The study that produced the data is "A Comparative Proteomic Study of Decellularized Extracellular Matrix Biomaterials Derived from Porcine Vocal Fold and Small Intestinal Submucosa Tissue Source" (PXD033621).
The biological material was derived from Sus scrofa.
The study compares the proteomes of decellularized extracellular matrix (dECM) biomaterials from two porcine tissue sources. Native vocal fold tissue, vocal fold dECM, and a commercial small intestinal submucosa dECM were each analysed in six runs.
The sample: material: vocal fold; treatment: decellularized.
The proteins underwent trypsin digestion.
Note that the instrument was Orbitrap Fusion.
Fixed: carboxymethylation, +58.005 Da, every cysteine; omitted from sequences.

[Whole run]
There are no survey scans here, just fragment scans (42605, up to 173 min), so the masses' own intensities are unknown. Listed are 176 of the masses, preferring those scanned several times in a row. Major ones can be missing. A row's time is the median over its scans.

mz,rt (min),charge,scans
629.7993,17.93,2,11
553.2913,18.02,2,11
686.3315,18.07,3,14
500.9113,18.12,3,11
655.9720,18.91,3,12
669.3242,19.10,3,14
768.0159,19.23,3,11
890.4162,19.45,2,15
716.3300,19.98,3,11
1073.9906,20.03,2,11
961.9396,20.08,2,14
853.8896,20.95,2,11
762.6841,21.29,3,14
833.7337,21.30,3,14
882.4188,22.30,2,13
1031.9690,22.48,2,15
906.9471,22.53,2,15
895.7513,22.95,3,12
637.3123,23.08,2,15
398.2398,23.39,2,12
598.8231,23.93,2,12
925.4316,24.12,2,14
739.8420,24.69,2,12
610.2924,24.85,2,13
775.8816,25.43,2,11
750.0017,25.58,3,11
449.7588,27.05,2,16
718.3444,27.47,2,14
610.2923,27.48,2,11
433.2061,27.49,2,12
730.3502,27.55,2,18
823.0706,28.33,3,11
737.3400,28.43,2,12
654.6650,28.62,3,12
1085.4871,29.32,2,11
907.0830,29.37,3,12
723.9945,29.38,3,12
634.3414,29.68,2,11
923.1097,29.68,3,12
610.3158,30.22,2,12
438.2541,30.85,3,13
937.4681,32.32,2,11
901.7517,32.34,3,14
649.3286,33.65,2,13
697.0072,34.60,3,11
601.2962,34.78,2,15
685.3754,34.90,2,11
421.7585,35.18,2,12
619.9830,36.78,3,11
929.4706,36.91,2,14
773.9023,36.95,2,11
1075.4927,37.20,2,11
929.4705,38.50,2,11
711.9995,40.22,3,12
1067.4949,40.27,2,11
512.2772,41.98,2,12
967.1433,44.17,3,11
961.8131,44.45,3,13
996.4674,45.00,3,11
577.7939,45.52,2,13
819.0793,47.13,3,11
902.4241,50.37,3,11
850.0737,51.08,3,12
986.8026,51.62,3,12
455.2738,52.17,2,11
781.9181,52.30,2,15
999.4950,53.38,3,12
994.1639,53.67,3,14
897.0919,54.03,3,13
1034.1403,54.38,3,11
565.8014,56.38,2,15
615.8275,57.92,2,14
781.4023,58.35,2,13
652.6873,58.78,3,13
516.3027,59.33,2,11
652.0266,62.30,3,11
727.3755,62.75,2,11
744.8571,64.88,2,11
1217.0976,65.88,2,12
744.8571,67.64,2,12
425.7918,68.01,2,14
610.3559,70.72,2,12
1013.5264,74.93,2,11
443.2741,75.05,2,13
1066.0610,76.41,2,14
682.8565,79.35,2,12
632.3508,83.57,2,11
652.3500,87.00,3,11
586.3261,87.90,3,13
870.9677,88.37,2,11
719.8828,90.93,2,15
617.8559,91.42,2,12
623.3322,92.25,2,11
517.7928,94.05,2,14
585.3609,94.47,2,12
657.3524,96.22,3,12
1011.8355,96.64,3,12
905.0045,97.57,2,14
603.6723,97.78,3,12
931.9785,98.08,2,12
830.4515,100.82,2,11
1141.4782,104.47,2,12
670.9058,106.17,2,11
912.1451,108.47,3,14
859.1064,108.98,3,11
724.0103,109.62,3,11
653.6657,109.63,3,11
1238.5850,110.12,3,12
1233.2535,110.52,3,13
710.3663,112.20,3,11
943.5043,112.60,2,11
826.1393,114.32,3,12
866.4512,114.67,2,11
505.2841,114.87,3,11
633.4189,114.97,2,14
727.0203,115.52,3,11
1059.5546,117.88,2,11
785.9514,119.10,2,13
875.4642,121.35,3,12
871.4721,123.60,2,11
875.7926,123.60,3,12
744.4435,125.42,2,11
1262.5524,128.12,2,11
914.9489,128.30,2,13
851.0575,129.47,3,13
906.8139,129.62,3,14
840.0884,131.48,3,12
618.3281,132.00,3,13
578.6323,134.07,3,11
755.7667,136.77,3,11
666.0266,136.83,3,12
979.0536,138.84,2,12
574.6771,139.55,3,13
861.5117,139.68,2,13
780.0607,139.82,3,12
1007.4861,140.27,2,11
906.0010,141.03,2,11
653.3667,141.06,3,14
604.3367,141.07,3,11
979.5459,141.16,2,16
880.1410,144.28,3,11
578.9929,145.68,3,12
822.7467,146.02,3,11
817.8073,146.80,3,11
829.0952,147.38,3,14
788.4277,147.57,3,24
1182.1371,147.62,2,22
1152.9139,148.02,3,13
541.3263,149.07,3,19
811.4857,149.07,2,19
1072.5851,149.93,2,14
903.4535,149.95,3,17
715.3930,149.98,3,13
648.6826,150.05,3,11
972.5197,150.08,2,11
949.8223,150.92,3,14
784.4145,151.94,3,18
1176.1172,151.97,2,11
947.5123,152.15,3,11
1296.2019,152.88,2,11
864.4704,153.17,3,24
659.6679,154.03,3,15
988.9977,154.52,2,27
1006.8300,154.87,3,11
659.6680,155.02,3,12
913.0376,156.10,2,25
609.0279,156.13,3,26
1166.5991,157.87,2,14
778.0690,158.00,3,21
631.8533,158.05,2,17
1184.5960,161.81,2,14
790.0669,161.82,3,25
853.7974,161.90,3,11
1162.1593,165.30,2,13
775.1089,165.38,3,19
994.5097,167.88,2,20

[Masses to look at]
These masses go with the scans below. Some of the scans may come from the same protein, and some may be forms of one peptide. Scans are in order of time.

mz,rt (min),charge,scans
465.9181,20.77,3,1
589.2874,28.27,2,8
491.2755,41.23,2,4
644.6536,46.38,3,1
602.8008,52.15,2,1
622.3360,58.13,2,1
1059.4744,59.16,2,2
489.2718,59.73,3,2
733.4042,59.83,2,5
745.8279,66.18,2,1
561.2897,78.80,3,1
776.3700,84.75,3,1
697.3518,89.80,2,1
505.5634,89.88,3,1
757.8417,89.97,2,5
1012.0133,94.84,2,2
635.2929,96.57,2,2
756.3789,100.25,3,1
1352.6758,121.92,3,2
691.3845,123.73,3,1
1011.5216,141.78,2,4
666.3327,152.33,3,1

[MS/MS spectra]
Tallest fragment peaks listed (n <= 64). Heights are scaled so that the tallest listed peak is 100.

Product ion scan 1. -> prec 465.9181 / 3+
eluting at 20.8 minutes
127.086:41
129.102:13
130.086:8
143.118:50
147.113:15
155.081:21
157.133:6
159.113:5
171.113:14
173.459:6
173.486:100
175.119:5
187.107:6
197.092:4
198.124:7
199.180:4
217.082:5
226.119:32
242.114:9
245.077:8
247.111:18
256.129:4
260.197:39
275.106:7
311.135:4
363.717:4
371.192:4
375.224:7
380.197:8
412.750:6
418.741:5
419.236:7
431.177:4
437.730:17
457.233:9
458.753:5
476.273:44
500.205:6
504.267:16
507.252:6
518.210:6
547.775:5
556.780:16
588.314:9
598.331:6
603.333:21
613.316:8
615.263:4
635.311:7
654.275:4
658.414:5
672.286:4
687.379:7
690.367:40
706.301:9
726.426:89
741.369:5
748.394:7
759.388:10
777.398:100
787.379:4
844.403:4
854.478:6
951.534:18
Leading candidate: AVLCPQPTRPQK
Match confidence: 99%
What each peak is: 129.102 y1-H2O; 130.086 y1-NH3; 143.118 a2; 147.113 y1; 171.113 b2; 363.717 y6 2+; 418.741 y7-H2O 2+; 419.236 y7-NH3 2+; 476.273 y8 2+; 547.775 y9-H2O 2+; 556.780 y9 2+; 613.316 y10 2+; 726.426 y6; 854.478 y7; 951.534 y8

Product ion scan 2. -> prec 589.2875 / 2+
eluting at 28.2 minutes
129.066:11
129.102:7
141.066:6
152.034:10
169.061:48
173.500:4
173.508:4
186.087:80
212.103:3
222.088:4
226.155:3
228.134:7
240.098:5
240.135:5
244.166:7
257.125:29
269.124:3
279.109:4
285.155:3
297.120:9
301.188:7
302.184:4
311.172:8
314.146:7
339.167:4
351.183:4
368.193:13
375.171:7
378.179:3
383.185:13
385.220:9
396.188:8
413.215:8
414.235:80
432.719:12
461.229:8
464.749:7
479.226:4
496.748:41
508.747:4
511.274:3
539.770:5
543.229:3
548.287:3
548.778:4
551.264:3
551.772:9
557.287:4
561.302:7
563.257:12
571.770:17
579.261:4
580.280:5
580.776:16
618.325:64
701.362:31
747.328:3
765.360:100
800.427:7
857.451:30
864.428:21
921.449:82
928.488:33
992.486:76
Leading candidate: not identified

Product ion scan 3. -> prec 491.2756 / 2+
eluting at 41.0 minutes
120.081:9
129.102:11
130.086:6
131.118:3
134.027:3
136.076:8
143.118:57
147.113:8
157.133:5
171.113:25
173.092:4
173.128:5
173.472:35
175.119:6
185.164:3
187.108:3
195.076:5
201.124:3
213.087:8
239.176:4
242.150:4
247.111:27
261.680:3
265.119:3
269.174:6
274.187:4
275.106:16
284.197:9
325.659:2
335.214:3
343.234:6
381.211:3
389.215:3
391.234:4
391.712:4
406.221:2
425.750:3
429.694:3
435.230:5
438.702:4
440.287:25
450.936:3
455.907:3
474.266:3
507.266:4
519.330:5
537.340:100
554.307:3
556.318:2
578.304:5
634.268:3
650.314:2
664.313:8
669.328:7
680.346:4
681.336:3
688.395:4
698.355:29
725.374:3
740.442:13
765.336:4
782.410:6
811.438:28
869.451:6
Leading candidate: AVLCPPPVK
Match confidence: 99%
What each peak is: 129.102 y1-H2O; 130.086 y1-NH3; 143.118 a2; 147.113 y1; 171.113 b2; 247.111 int. LC-CO; 269.174 y5 2+; 275.106 int. LC; 284.197 b3; 343.234 y3; 391.234 int. PPPV; 406.221 y7 2+; 440.287 y4; 537.340 y5; 698.355 y6; 811.438 y7

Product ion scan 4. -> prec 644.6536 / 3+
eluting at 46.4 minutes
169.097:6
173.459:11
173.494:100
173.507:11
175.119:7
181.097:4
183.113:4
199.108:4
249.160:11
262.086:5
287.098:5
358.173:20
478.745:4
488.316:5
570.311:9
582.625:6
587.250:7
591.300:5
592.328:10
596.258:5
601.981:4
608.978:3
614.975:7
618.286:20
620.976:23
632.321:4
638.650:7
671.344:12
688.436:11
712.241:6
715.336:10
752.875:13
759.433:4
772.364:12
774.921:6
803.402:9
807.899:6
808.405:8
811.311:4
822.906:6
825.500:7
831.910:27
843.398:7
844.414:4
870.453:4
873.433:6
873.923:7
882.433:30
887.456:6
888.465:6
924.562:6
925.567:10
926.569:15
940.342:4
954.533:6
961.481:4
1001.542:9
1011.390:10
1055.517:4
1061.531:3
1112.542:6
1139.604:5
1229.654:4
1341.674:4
Leading candidate: APTGTYSDGQEHSISLIR
Match confidence: 99%
What each peak is: 169.097 b2; 175.119 y1; 488.316 y4; 570.311 y10 2+; 620.976 y17 3+; 638.650 precursor-H2O 3+; 671.344 y12 2+; 688.436 y6; 752.875 y13 2+; 803.402 y14 2+; 822.906 y15-H2O 2+; 825.500 y7; 831.910 y15 2+; 873.433 y16-H2O 2+; 873.923 y16-NH3 2+; 882.433 y16 2+; 954.533 y8; 1139.604 y10; 1341.674 y12

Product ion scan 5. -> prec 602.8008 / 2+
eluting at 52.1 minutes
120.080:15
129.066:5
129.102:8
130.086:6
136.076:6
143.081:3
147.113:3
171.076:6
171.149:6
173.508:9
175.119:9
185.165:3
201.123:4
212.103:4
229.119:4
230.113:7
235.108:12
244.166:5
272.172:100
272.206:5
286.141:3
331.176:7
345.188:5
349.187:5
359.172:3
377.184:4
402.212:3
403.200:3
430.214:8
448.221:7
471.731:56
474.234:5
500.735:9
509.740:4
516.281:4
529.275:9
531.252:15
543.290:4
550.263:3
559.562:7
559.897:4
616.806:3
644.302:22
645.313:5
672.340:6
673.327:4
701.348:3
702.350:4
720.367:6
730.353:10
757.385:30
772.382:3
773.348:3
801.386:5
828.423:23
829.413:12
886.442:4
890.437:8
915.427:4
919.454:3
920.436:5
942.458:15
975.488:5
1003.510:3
Leading candidate: AGTFALDAADPR
Match confidence: 99%
What each peak is: 120.080 F immonium; 129.066 b2; 143.081 int. AA; 175.119 y1; 201.123 int. LD-CO; 212.103 b3-H2O; 229.119 int. LD; 230.113 b3; 272.172 y2; 349.187 a4; 359.172 b4-H2O; 377.184 b4; 430.214 b5-H2O; 448.221 b5; 529.275 y5; 543.290 b6-H2O; 644.302 y6; 757.385 y7; 828.423 y8; 915.427 b10-H2O; 975.488 y9

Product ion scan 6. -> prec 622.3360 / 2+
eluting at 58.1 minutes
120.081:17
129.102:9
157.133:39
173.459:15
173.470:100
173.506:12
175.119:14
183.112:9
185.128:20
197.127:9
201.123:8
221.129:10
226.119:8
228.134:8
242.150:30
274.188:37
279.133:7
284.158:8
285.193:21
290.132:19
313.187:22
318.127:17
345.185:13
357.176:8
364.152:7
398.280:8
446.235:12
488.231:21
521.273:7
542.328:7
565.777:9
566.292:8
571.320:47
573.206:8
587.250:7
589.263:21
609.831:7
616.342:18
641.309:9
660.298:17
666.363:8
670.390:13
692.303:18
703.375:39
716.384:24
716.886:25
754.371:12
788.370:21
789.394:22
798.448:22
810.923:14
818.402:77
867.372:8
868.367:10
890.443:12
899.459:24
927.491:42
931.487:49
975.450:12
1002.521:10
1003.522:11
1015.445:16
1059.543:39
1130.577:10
Leading candidate: LAGALDSGLGDVR
Match confidence: 99%
What each peak is: 157.133 a2; 175.119 y1; 185.128 b2; 228.134 int. GLG; 242.150 b3; 274.188 y2; 285.193 a4; 313.187 b4; 357.176 int. GALD; 446.235 y4; 521.273 y11-H2O 2+; 616.342 y6; 703.375 y7; 818.402 y8; 931.487 y9; 1002.521 y10; 1003.522 y10 iso1; 1059.543 y11; 1130.577 y12

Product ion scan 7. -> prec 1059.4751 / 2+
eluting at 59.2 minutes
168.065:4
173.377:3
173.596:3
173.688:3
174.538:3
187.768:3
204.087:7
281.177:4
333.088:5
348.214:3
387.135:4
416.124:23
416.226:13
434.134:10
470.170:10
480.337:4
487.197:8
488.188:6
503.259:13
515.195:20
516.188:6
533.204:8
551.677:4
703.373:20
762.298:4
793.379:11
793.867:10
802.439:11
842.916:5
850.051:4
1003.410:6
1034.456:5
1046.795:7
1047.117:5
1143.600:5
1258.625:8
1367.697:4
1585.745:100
Leading candidate: CGNTVPDDDNQVVSLSPGSR
Match confidence: 90%
What each peak is: 333.088 b3; 416.124 b4-H2O; 416.226 y4; 434.134 b4; 503.259 y5; 515.195 b5-H2O; 533.204 b5; 703.373 y7; 793.379 y15 2+; 802.439 y8; 842.916 y16 2+; 1143.600 y11; 1258.625 y12; 1585.745 y15

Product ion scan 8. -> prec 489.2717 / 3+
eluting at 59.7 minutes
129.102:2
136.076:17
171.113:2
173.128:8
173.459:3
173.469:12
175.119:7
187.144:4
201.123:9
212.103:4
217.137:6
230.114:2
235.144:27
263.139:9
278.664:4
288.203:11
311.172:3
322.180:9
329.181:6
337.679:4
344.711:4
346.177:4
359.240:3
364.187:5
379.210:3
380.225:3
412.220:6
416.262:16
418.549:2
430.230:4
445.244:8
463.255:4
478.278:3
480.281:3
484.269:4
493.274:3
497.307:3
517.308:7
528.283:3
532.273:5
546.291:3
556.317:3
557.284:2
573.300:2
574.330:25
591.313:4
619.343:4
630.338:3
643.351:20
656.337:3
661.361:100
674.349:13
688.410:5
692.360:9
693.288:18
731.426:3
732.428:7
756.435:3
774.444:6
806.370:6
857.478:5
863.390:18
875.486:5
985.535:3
Leading candidate: YVTVQTISGTGALR
Match confidence: 99%
What each peak is: 136.076 Y immonium; 173.128 int. VT-CO; 175.119 y1; 201.123 int. VT; 212.103 int. QT-H2O; 230.114 int. QT; 235.144 a2; 263.139 b2; 278.664 y6-H2O 2+; 288.203 y2; 311.172 int. TVQ-H2O; 322.180 y7-H2O 2+; 329.181 int. TVQ; 346.177 b3-H2O; 359.240 y3; 364.187 b3; 379.210 y8-NH3 2+; 416.262 y4; 430.230 int. TVQT; 445.244 b4-H2O; 463.255 b4; 493.274 y10-H2O 2+; 517.308 y5; 556.317 y6-H2O; 573.300 b5-H2O; 574.330 y6; 591.313 b5; 643.351 y7-H2O; 661.361 y7; 674.349 b6-H2O; 692.360 b6; 756.435 y8-H2O; 774.444 y8; 857.478 y9-H2O; 875.486 y9; 985.535 y10-H2O

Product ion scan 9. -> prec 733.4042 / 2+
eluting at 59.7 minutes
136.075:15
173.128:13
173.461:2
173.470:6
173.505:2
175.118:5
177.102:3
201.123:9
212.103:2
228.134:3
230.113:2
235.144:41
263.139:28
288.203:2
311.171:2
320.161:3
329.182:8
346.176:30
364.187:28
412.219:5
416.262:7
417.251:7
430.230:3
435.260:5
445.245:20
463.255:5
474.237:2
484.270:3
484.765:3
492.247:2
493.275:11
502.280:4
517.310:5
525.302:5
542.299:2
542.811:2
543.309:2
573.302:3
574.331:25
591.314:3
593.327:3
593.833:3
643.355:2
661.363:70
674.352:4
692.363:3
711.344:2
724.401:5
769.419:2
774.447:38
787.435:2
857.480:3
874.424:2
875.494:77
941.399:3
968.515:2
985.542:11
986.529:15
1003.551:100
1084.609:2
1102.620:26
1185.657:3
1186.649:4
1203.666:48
The same neutral mass as scan 8, in a different charge state and at about the same time. The peaks in common include that scan's y1, y2, y4, y5, y6, y7, y8 and y9.
Leading candidate: YVTVQTISGTGALR
Match confidence: 99%
What each peak is: 136.075 Y immonium; 173.128 int. VT-CO; 175.118 y1; 201.123 int. VT; 212.103 int. QT-H2O; 228.134 int. VQ; 230.113 int. QT; 235.144 a2; 263.139 b2; 288.203 y2; 311.171 int. TVQ-H2O; 329.182 int. TVQ; 346.176 b3-H2O; 364.187 b3; 416.262 y4; 430.230 int. TVQT; 435.260 a4; 445.245 b4-H2O; 463.255 b4; 493.275 y10-H2O 2+; 502.280 y10 2+; 517.310 y5; 542.811 y11-H2O 2+; 543.309 y11-H2O 2+ iso1; 573.302 b5-H2O; 574.331 y6; 591.314 b5; 593.327 y12-H2O 2+; 593.833 y12-H2O 2+ iso1; 643.355 y7-H2O; 661.363 y7; 674.352 b6-H2O; 692.363 b6; 724.401 precursor-H2O 2+; 774.447 y8; 787.435 b7-H2O; 857.480 y9-H2O; 875.494 y9; 985.542 y10-H2O; 986.529 y10-NH3; 1003.551 y10; 1084.609 y11-H2O; 1102.620 y11; 1185.657 y12-H2O; 1186.649 y12-NH3; 1203.666 y12

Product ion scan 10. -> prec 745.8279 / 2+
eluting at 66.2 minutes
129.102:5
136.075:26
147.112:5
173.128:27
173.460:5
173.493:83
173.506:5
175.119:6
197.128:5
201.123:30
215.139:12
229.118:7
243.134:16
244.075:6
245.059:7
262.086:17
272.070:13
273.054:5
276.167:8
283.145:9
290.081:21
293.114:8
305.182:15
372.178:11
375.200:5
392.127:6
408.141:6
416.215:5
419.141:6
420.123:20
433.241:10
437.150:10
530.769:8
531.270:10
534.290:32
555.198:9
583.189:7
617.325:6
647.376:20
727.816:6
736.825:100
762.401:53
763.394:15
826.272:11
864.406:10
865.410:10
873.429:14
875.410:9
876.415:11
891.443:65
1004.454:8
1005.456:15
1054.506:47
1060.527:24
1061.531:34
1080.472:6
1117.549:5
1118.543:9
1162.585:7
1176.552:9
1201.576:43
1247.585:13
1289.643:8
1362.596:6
Leading candidate: QCFYEDITQGTK
Match confidence: 99%
What each peak is: 129.102 y1-H2O; 136.075 Y immonium; 147.112 y1; 197.128 int. IT-H2O; 201.123 int. DI-CO; 215.139 int. IT; 229.118 int. DI; 262.086 a2; 272.070 b2-H2O; 273.054 b2-NH3; 290.081 b2; 293.114 int. YE; 305.182 y3; 408.141 int. YED; 416.215 y4-NH3; 419.141 b3-H2O; 420.123 b3-NH3; 433.241 y4; 437.150 b3; 534.290 y5; 583.189 b4-NH3; 647.376 y6; 736.825 precursor-H2O 2+; 762.401 y7; 826.272 b6-H2O; 873.429 y8-H2O; 891.443 y8; 1054.506 y9; 1201.576 y10; 1362.596 y11
Apparently also in the isolation window: IEELEEEIEAER (2+, m/z 744.86): 175.119 y1; 243.134 b2; 372.178 b3; 375.200 y3; 617.325 y5; 875.410 y7; 1004.454 y8

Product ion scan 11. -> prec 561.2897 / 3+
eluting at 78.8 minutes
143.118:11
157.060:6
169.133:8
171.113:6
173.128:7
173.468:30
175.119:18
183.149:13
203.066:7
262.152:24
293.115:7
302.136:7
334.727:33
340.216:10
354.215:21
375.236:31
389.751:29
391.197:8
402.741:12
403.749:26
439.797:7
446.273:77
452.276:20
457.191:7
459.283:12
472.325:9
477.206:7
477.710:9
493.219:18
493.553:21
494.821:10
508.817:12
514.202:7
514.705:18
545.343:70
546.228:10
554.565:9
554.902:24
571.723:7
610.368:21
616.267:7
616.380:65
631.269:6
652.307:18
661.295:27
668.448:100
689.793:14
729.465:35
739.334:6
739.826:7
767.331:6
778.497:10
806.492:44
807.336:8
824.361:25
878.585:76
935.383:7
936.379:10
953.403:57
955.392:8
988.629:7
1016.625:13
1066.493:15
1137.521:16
Leading candidate: YPQTGNYELAVALSR
Match confidence: 98%
What each peak is: 175.119 y1; 262.152 y2; 375.236 y3; 446.273 y4; 545.343 y5; 616.380 y6; 661.295 b6; 729.465 y7; 807.336 b7-NH3; 824.361 b7; 935.383 b8-H2O; 936.379 b8-NH3; 953.403 b8; 1066.493 b9; 1137.521 b10

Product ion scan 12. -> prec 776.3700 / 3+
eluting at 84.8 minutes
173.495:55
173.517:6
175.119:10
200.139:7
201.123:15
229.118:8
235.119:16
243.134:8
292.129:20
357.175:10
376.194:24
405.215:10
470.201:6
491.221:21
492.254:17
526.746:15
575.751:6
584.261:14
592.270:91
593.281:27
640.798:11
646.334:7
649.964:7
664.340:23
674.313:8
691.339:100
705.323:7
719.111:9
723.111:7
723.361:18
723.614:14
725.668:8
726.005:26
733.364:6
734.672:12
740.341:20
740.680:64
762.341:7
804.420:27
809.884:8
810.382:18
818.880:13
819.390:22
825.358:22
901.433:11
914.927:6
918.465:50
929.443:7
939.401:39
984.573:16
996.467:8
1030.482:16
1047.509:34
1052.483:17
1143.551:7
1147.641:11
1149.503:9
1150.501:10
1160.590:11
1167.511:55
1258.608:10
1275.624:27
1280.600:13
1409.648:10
Leading candidate: HPSAVTACNLDLENLVTDSNR
Match confidence: 99%
What each peak is: 175.119 y1; 201.123 int. VT; 229.118 int. LD; 235.119 b2; 243.134 int. LE; 357.175 int. LEN; 376.194 y3; 470.201 b9 2+; 491.221 y4; 492.254 b5; 526.746 b10 2+; 575.751 b11-NH3 2+; 584.261 b11 2+; 592.270 y5; 640.798 b12 2+; 646.334 b7-H2O; 664.340 b7; 674.313 y6-NH3; 691.339 y6; 705.323 b13 2+; 762.341 b14 2+; 804.420 y7; 809.884 b15-H2O 2+; 810.382 b15-NH3 2+; 818.880 b15 2+; 825.358 b8; 901.433 y8-NH3; 918.465 y8; 939.401 b9; 1030.482 y9-NH3; 1047.509 y9; 1052.483 b10; 1143.551 y10-NH3; 1149.503 b11-H2O; 1150.501 b11-H2O iso1; 1160.590 y10; 1167.511 b11; 1258.608 y11-NH3; 1275.624 y11; 1280.600 b12; 1409.648 b13

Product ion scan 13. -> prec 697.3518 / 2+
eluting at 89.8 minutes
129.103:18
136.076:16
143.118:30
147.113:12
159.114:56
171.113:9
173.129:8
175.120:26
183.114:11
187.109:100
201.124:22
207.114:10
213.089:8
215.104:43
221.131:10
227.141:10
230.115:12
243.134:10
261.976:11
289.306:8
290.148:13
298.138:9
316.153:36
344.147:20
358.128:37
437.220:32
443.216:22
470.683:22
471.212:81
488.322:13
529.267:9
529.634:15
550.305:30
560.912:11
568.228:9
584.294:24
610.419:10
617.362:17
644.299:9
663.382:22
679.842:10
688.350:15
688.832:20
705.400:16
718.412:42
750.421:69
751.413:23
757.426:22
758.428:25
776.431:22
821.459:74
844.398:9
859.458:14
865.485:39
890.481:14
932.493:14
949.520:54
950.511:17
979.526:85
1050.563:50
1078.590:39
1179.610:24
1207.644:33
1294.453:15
Leading candidate: DVETQASLLFDR
Match confidence: 99%
What each peak is: 173.129 int. SL-CO; 175.120 y1; 183.114 int. SL-H2O; 187.109 a2; 201.124 int. SL; 215.104 b2; 230.115 int. TQ; 290.148 y2; 316.153 a3; 344.147 b3; 437.220 y3; 550.305 y4; 644.299 b6; 663.382 y5; 688.350 precursor-H2O 2+; 688.832 precursor-NH3 2+; 750.421 y6; 821.459 y7; 844.398 b8; 932.493 y8-NH3; 949.520 y8; 1050.563 y9; 1179.610 y10

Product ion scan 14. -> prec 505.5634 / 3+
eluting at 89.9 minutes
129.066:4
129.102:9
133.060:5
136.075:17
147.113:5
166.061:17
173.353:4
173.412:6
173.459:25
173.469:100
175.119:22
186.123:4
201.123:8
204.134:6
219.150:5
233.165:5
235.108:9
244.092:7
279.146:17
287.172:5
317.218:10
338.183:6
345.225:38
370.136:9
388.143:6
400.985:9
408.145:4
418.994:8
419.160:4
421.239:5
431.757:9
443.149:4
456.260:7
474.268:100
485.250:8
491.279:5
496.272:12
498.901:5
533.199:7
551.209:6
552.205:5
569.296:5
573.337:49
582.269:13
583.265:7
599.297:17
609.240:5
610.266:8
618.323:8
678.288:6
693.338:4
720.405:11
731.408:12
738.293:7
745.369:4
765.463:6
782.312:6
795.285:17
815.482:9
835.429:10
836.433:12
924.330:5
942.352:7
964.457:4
Leading candidate: DQGSYEDFVEGLR
Match confidence: 99%
What each peak is: 136.075 Y immonium; 175.119 y1; 244.092 b2; 287.172 y5 2+; 345.225 y3; 370.136 b4-H2O; 388.143 b4; 456.260 y4-H2O; 474.268 y4; 533.199 b5-H2O; 551.209 b5; 573.337 y5; 720.405 y6; 795.285 b7; 835.429 y7; 924.330 b8-H2O; 942.352 b8

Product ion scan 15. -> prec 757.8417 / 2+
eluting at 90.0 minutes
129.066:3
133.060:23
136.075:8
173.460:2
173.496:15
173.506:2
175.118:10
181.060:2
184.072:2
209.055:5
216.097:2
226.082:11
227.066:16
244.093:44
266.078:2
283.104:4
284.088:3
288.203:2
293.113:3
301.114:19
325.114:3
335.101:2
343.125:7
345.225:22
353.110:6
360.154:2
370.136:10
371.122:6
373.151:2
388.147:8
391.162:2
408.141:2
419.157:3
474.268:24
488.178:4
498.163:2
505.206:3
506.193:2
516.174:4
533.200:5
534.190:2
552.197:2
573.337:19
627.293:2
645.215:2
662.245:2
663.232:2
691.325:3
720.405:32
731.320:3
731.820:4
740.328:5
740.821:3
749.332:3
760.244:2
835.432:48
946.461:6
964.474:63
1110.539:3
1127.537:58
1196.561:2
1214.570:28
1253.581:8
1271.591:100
The same neutral mass as scan 14, in a different charge state and at about the same time. The peaks in common include that scan's b2, b4, y1, y3, y4, y5, y6 and y7.
Leading candidate: DQGSYEDFVEGLR
Match confidence: 99%
What each peak is: 136.075 Y immonium; 175.118 y1; 216.097 a2; 226.082 b2-H2O; 227.066 b2-NH3; 244.093 b2; 283.104 b3-H2O; 284.088 b3-NH3; 288.203 y2; 293.113 int. YE; 301.114 b3; 345.225 y3; 360.154 a4; 370.136 b4-H2O; 371.122 b4-NH3; 388.147 b4; 408.141 int. YED; 474.268 y4; 533.200 b5-H2O; 573.337 y5; 627.293 y11-H2O 2+; 662.245 b6-H2O; 663.232 b6-NH3; 691.325 y12-H2O 2+; 720.405 y6; 749.332 precursor-NH3 2+; 835.432 y7; 946.461 y8-H2O; 964.474 y8; 1127.537 y9; 1196.561 y10-H2O; 1214.570 y10; 1253.581 y11-H2O; 1271.591 y11

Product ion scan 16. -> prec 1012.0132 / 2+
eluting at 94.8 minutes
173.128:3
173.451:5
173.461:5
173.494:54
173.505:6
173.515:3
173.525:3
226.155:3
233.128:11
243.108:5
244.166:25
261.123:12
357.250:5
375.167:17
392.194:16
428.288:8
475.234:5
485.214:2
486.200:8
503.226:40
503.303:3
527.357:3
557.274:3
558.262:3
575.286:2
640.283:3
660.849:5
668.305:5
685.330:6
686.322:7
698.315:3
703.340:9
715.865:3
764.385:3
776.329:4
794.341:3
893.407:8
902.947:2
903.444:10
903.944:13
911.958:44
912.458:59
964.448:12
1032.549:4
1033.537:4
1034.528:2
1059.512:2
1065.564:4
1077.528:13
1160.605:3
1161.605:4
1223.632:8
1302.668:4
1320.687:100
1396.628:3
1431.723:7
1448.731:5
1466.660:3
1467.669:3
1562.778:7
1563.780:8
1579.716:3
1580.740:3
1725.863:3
Leading candidate: SLPYNQPGTCYTLVALPK
Match confidence: 99%
What each peak is: 173.128 a2; 226.155 y2-H2O; 233.128 int. PY-CO; 243.108 int. NQ; 244.166 y2; 261.123 int. PY; 357.250 y3; 375.167 int. PYN; 428.288 y4; 503.226 int. PYNQ; 527.357 y5; 557.274 b5-H2O; 558.262 b5-NH3; 575.286 b5; 660.849 y12 2+; 685.330 b6-H2O; 686.322 b6-NH3; 703.340 b6; 715.865 y13-H2O 2+; 902.947 y16-H2O 2+; 903.444 y16-NH3 2+; 903.944 y16-NH3 2+ iso1; 911.958 y16 2+; 912.458 y16 2+ iso1; 1065.564 y9; 1223.632 y11; 1302.668 y12-H2O; 1320.687 y12; 1431.723 y13-NH3; 1448.731 y13; 1562.778 y14; 1563.780 y14 iso1; 1725.863 y15

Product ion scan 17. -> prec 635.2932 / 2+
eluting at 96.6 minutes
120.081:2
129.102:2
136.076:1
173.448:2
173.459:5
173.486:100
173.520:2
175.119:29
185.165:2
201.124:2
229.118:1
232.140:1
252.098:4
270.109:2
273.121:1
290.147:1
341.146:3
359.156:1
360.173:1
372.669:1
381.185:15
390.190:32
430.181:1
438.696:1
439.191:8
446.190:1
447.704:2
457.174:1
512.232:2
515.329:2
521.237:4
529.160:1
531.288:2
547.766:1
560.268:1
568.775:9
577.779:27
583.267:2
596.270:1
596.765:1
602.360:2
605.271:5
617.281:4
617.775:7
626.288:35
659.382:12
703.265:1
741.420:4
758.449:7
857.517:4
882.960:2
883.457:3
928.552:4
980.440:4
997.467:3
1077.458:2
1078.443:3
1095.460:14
Leading candidate: unassigned

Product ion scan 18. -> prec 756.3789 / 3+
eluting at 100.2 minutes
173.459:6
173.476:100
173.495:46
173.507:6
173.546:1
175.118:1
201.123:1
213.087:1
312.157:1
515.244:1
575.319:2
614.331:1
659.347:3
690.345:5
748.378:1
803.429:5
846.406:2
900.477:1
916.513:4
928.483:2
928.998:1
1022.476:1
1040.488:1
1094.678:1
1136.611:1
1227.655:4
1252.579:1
Leading candidate: GTAEGVYYQAPDVLLDAETVR
Match confidence: 90%
What each peak is: 175.118 y1; 515.244 b6; 575.319 y5; 614.331 y11 2+; 690.345 y6; 803.429 y7; 916.513 y8; 1022.476 b10-H2O; 1040.488 b10; 1227.655 y11

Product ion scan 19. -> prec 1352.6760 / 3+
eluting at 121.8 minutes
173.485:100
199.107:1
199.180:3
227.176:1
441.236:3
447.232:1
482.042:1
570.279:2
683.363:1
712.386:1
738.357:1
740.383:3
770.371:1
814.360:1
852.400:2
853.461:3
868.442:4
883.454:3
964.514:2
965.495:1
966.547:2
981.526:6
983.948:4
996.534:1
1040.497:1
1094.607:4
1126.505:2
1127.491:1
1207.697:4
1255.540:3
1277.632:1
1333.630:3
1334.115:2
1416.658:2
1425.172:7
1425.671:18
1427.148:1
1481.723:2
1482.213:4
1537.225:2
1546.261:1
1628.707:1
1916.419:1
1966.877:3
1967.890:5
Leading candidate: IIPTLEEGLQLPSPTATSQLPLESDAVECLNYQHYK
Match confidence: 90%
What each peak is: 199.180 a2; 227.176 b2; 441.236 int. PTLE; 447.232 y3; 570.279 int. PTLEE; 738.357 y5; 814.360 y13 2+; 852.400 y6; 853.461 b8; 965.495 y7; 966.547 b9; 983.948 y16 2+; 1040.497 y17 2+; 1094.607 b10; 1126.505 y8; 1207.697 b11; 1255.540 y9; 1416.658 y25-NH3 2+; 1425.172 y25 2+; 1425.671 y11; 1481.723 y26 2+; 1482.213 y26 2+ iso1; 1537.225 y27-NH3 2+; 1966.877 y16; 1967.890 y16 iso1

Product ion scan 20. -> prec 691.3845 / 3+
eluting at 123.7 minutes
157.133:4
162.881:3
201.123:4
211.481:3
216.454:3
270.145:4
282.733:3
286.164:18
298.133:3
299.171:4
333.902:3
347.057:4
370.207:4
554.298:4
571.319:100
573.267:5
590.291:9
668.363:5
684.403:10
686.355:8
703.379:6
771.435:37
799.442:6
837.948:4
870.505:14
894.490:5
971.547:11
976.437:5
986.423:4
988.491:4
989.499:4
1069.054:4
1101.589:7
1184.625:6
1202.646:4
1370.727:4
Leading candidate: ALNAGYILN[+0.9840]GLTVSIPGLER
Match confidence: 90%
What each peak is: 157.133 a2; 201.123 int. TV; 286.164 y5 2+; 299.171 b3; 370.207 b4; 554.298 y5-NH3; 571.319 y5; 573.267 b6-NH3; 590.291 b6; 684.403 y6; 686.355 b7-NH3; 703.379 b7; 771.435 y7; 799.442 b8-NH3; 870.505 y8; 971.547 y9; 1101.589 b11; 1184.625 b12-H2O; 1202.646 b12; 1370.727 b14-H2O

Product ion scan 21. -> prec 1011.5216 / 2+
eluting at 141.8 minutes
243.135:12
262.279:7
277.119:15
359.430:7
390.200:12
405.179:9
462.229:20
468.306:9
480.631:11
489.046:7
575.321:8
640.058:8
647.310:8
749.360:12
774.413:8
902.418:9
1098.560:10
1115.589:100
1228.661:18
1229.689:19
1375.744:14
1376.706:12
Leading candidate: IEFEQFLPMLQAISNNK
Match confidence: 99%
What each peak is: 243.135 b2; 277.119 int. EF; 390.200 b3; 405.179 int. FEQ; 462.229 y4; 575.321 y5; 647.310 b5; 774.413 y7; 1098.560 y10-NH3; 1115.589 y10; 1228.661 y11; 1375.744 y12; 1376.706 b11

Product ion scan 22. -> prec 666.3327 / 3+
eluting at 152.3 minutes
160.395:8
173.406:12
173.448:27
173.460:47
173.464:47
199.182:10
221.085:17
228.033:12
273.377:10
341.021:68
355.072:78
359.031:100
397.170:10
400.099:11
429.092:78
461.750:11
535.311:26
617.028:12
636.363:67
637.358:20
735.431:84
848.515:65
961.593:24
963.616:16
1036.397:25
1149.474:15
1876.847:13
Leading candidate: EMSCIAEDVIIVTSSLTK
Match confidence: 90%
What each peak is: 535.311 y5; 636.363 y6; 735.431 y7; 848.515 y8; 961.593 y9; 1036.397 b9; 1149.474 b10

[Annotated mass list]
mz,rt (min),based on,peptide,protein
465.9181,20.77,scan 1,AVLCPQPTRPQK,RAC2
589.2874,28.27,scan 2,unknown,-
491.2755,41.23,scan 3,AVLCPPPVK,a variant or close relative of RAC2
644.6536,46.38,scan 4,APTGTYSDGQEHSISLIR,Basement membrane-specific heparan sulfate proteoglycan core protein (A0A480XDX5)
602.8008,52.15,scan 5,AGTFALDAADPR,Basement membrane-specific heparan sulfate proteoglycan core protein (A0A480XDX5)
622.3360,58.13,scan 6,LAGALDSGLGDVR,Basement membrane-specific heparan sulfate proteoglycan core protein (A0A480XDX5)
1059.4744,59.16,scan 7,CGNTVPDDDNQVVSLSPGSR,Laminin subunit beta-1 (A0A8D0N4K9)
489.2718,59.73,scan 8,YVTVQTISGTGALR,GOT2
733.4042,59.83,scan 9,YVTVQTISGTGALR,GOT2
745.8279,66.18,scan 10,QCFYEDITQGTK,TMED7
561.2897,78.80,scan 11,YPQTGNYELAVALSR,DDOST
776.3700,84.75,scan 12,HPSAVTACNLDLENLVTDSNR,Coatomer subunit gamma (A0A8D0RMQ5)
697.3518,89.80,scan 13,DVETQASLLFDR,Basement membrane-specific heparan sulfate proteoglycan core protein (A0A480XDX5)
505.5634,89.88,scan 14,DQGSYEDFVEGLR,"Myosin light chain 1/3, skeletal muscle isoform (A0A8D0QDI6)"
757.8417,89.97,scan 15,DQGSYEDFVEGLR,"Myosin light chain 1/3, skeletal muscle isoform (A0A8D0QDI6)"
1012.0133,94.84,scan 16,SLPYNQPGTCYTLVALPK,Coatomer subunit gamma (A0A8D0RMQ5)
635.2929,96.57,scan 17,unknown,-
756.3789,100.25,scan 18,GTAEGVYYQAPDVLLDAETVR,Basement membrane-specific heparan sulfate proteoglycan core protein (A0A480XDX5)
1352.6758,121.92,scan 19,IIPTLEEGLQLPSPTATSQLPLESDAVECLNYQHYK,HNRNPK
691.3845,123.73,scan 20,ALNAGYILN[+0.9840]GLTVSIPGLER,Coatomer subunit gamma (A0A8D0RMQ5)
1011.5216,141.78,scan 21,IEFEQFLPMLQAISNNK,"Myosin light chain 1/3, skeletal muscle isoform (A0A8D0QDI6)"
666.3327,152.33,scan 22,EMSCIAEDVIIVTSSLTK,Coatomer subunit gamma (A0A8D0RMQ5)

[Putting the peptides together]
- Scans 1 and 3: 2 peptides of small monomeric GTPase (RAC2, A0A8D0UL09) or of its close relatives.
- Scans 4, 5, 6, 13 and 18: 5 peptides of Basement membrane-specific heparan sulfate proteoglycan core protein (A0A480XDX5). These scans cover residues 921-932, 976-996, 1669-1681, 1858-1869 and 2357-2374 of its 2839 residues.
- Scans 12, 16, 20 and 22: 4 peptides of Coatomer subunit gamma (A0A8D0RMQ5). These scans cover residues 150-167, 374-394, 597-616 and 753-770 of its 930 residues.
- Scans 14, 15 and 21: 2 peptides of Myosin light chain 1/3, skeletal muscle isoform (A0A8D0QDI6). These scans cover residues 111-140 of its 197 residues.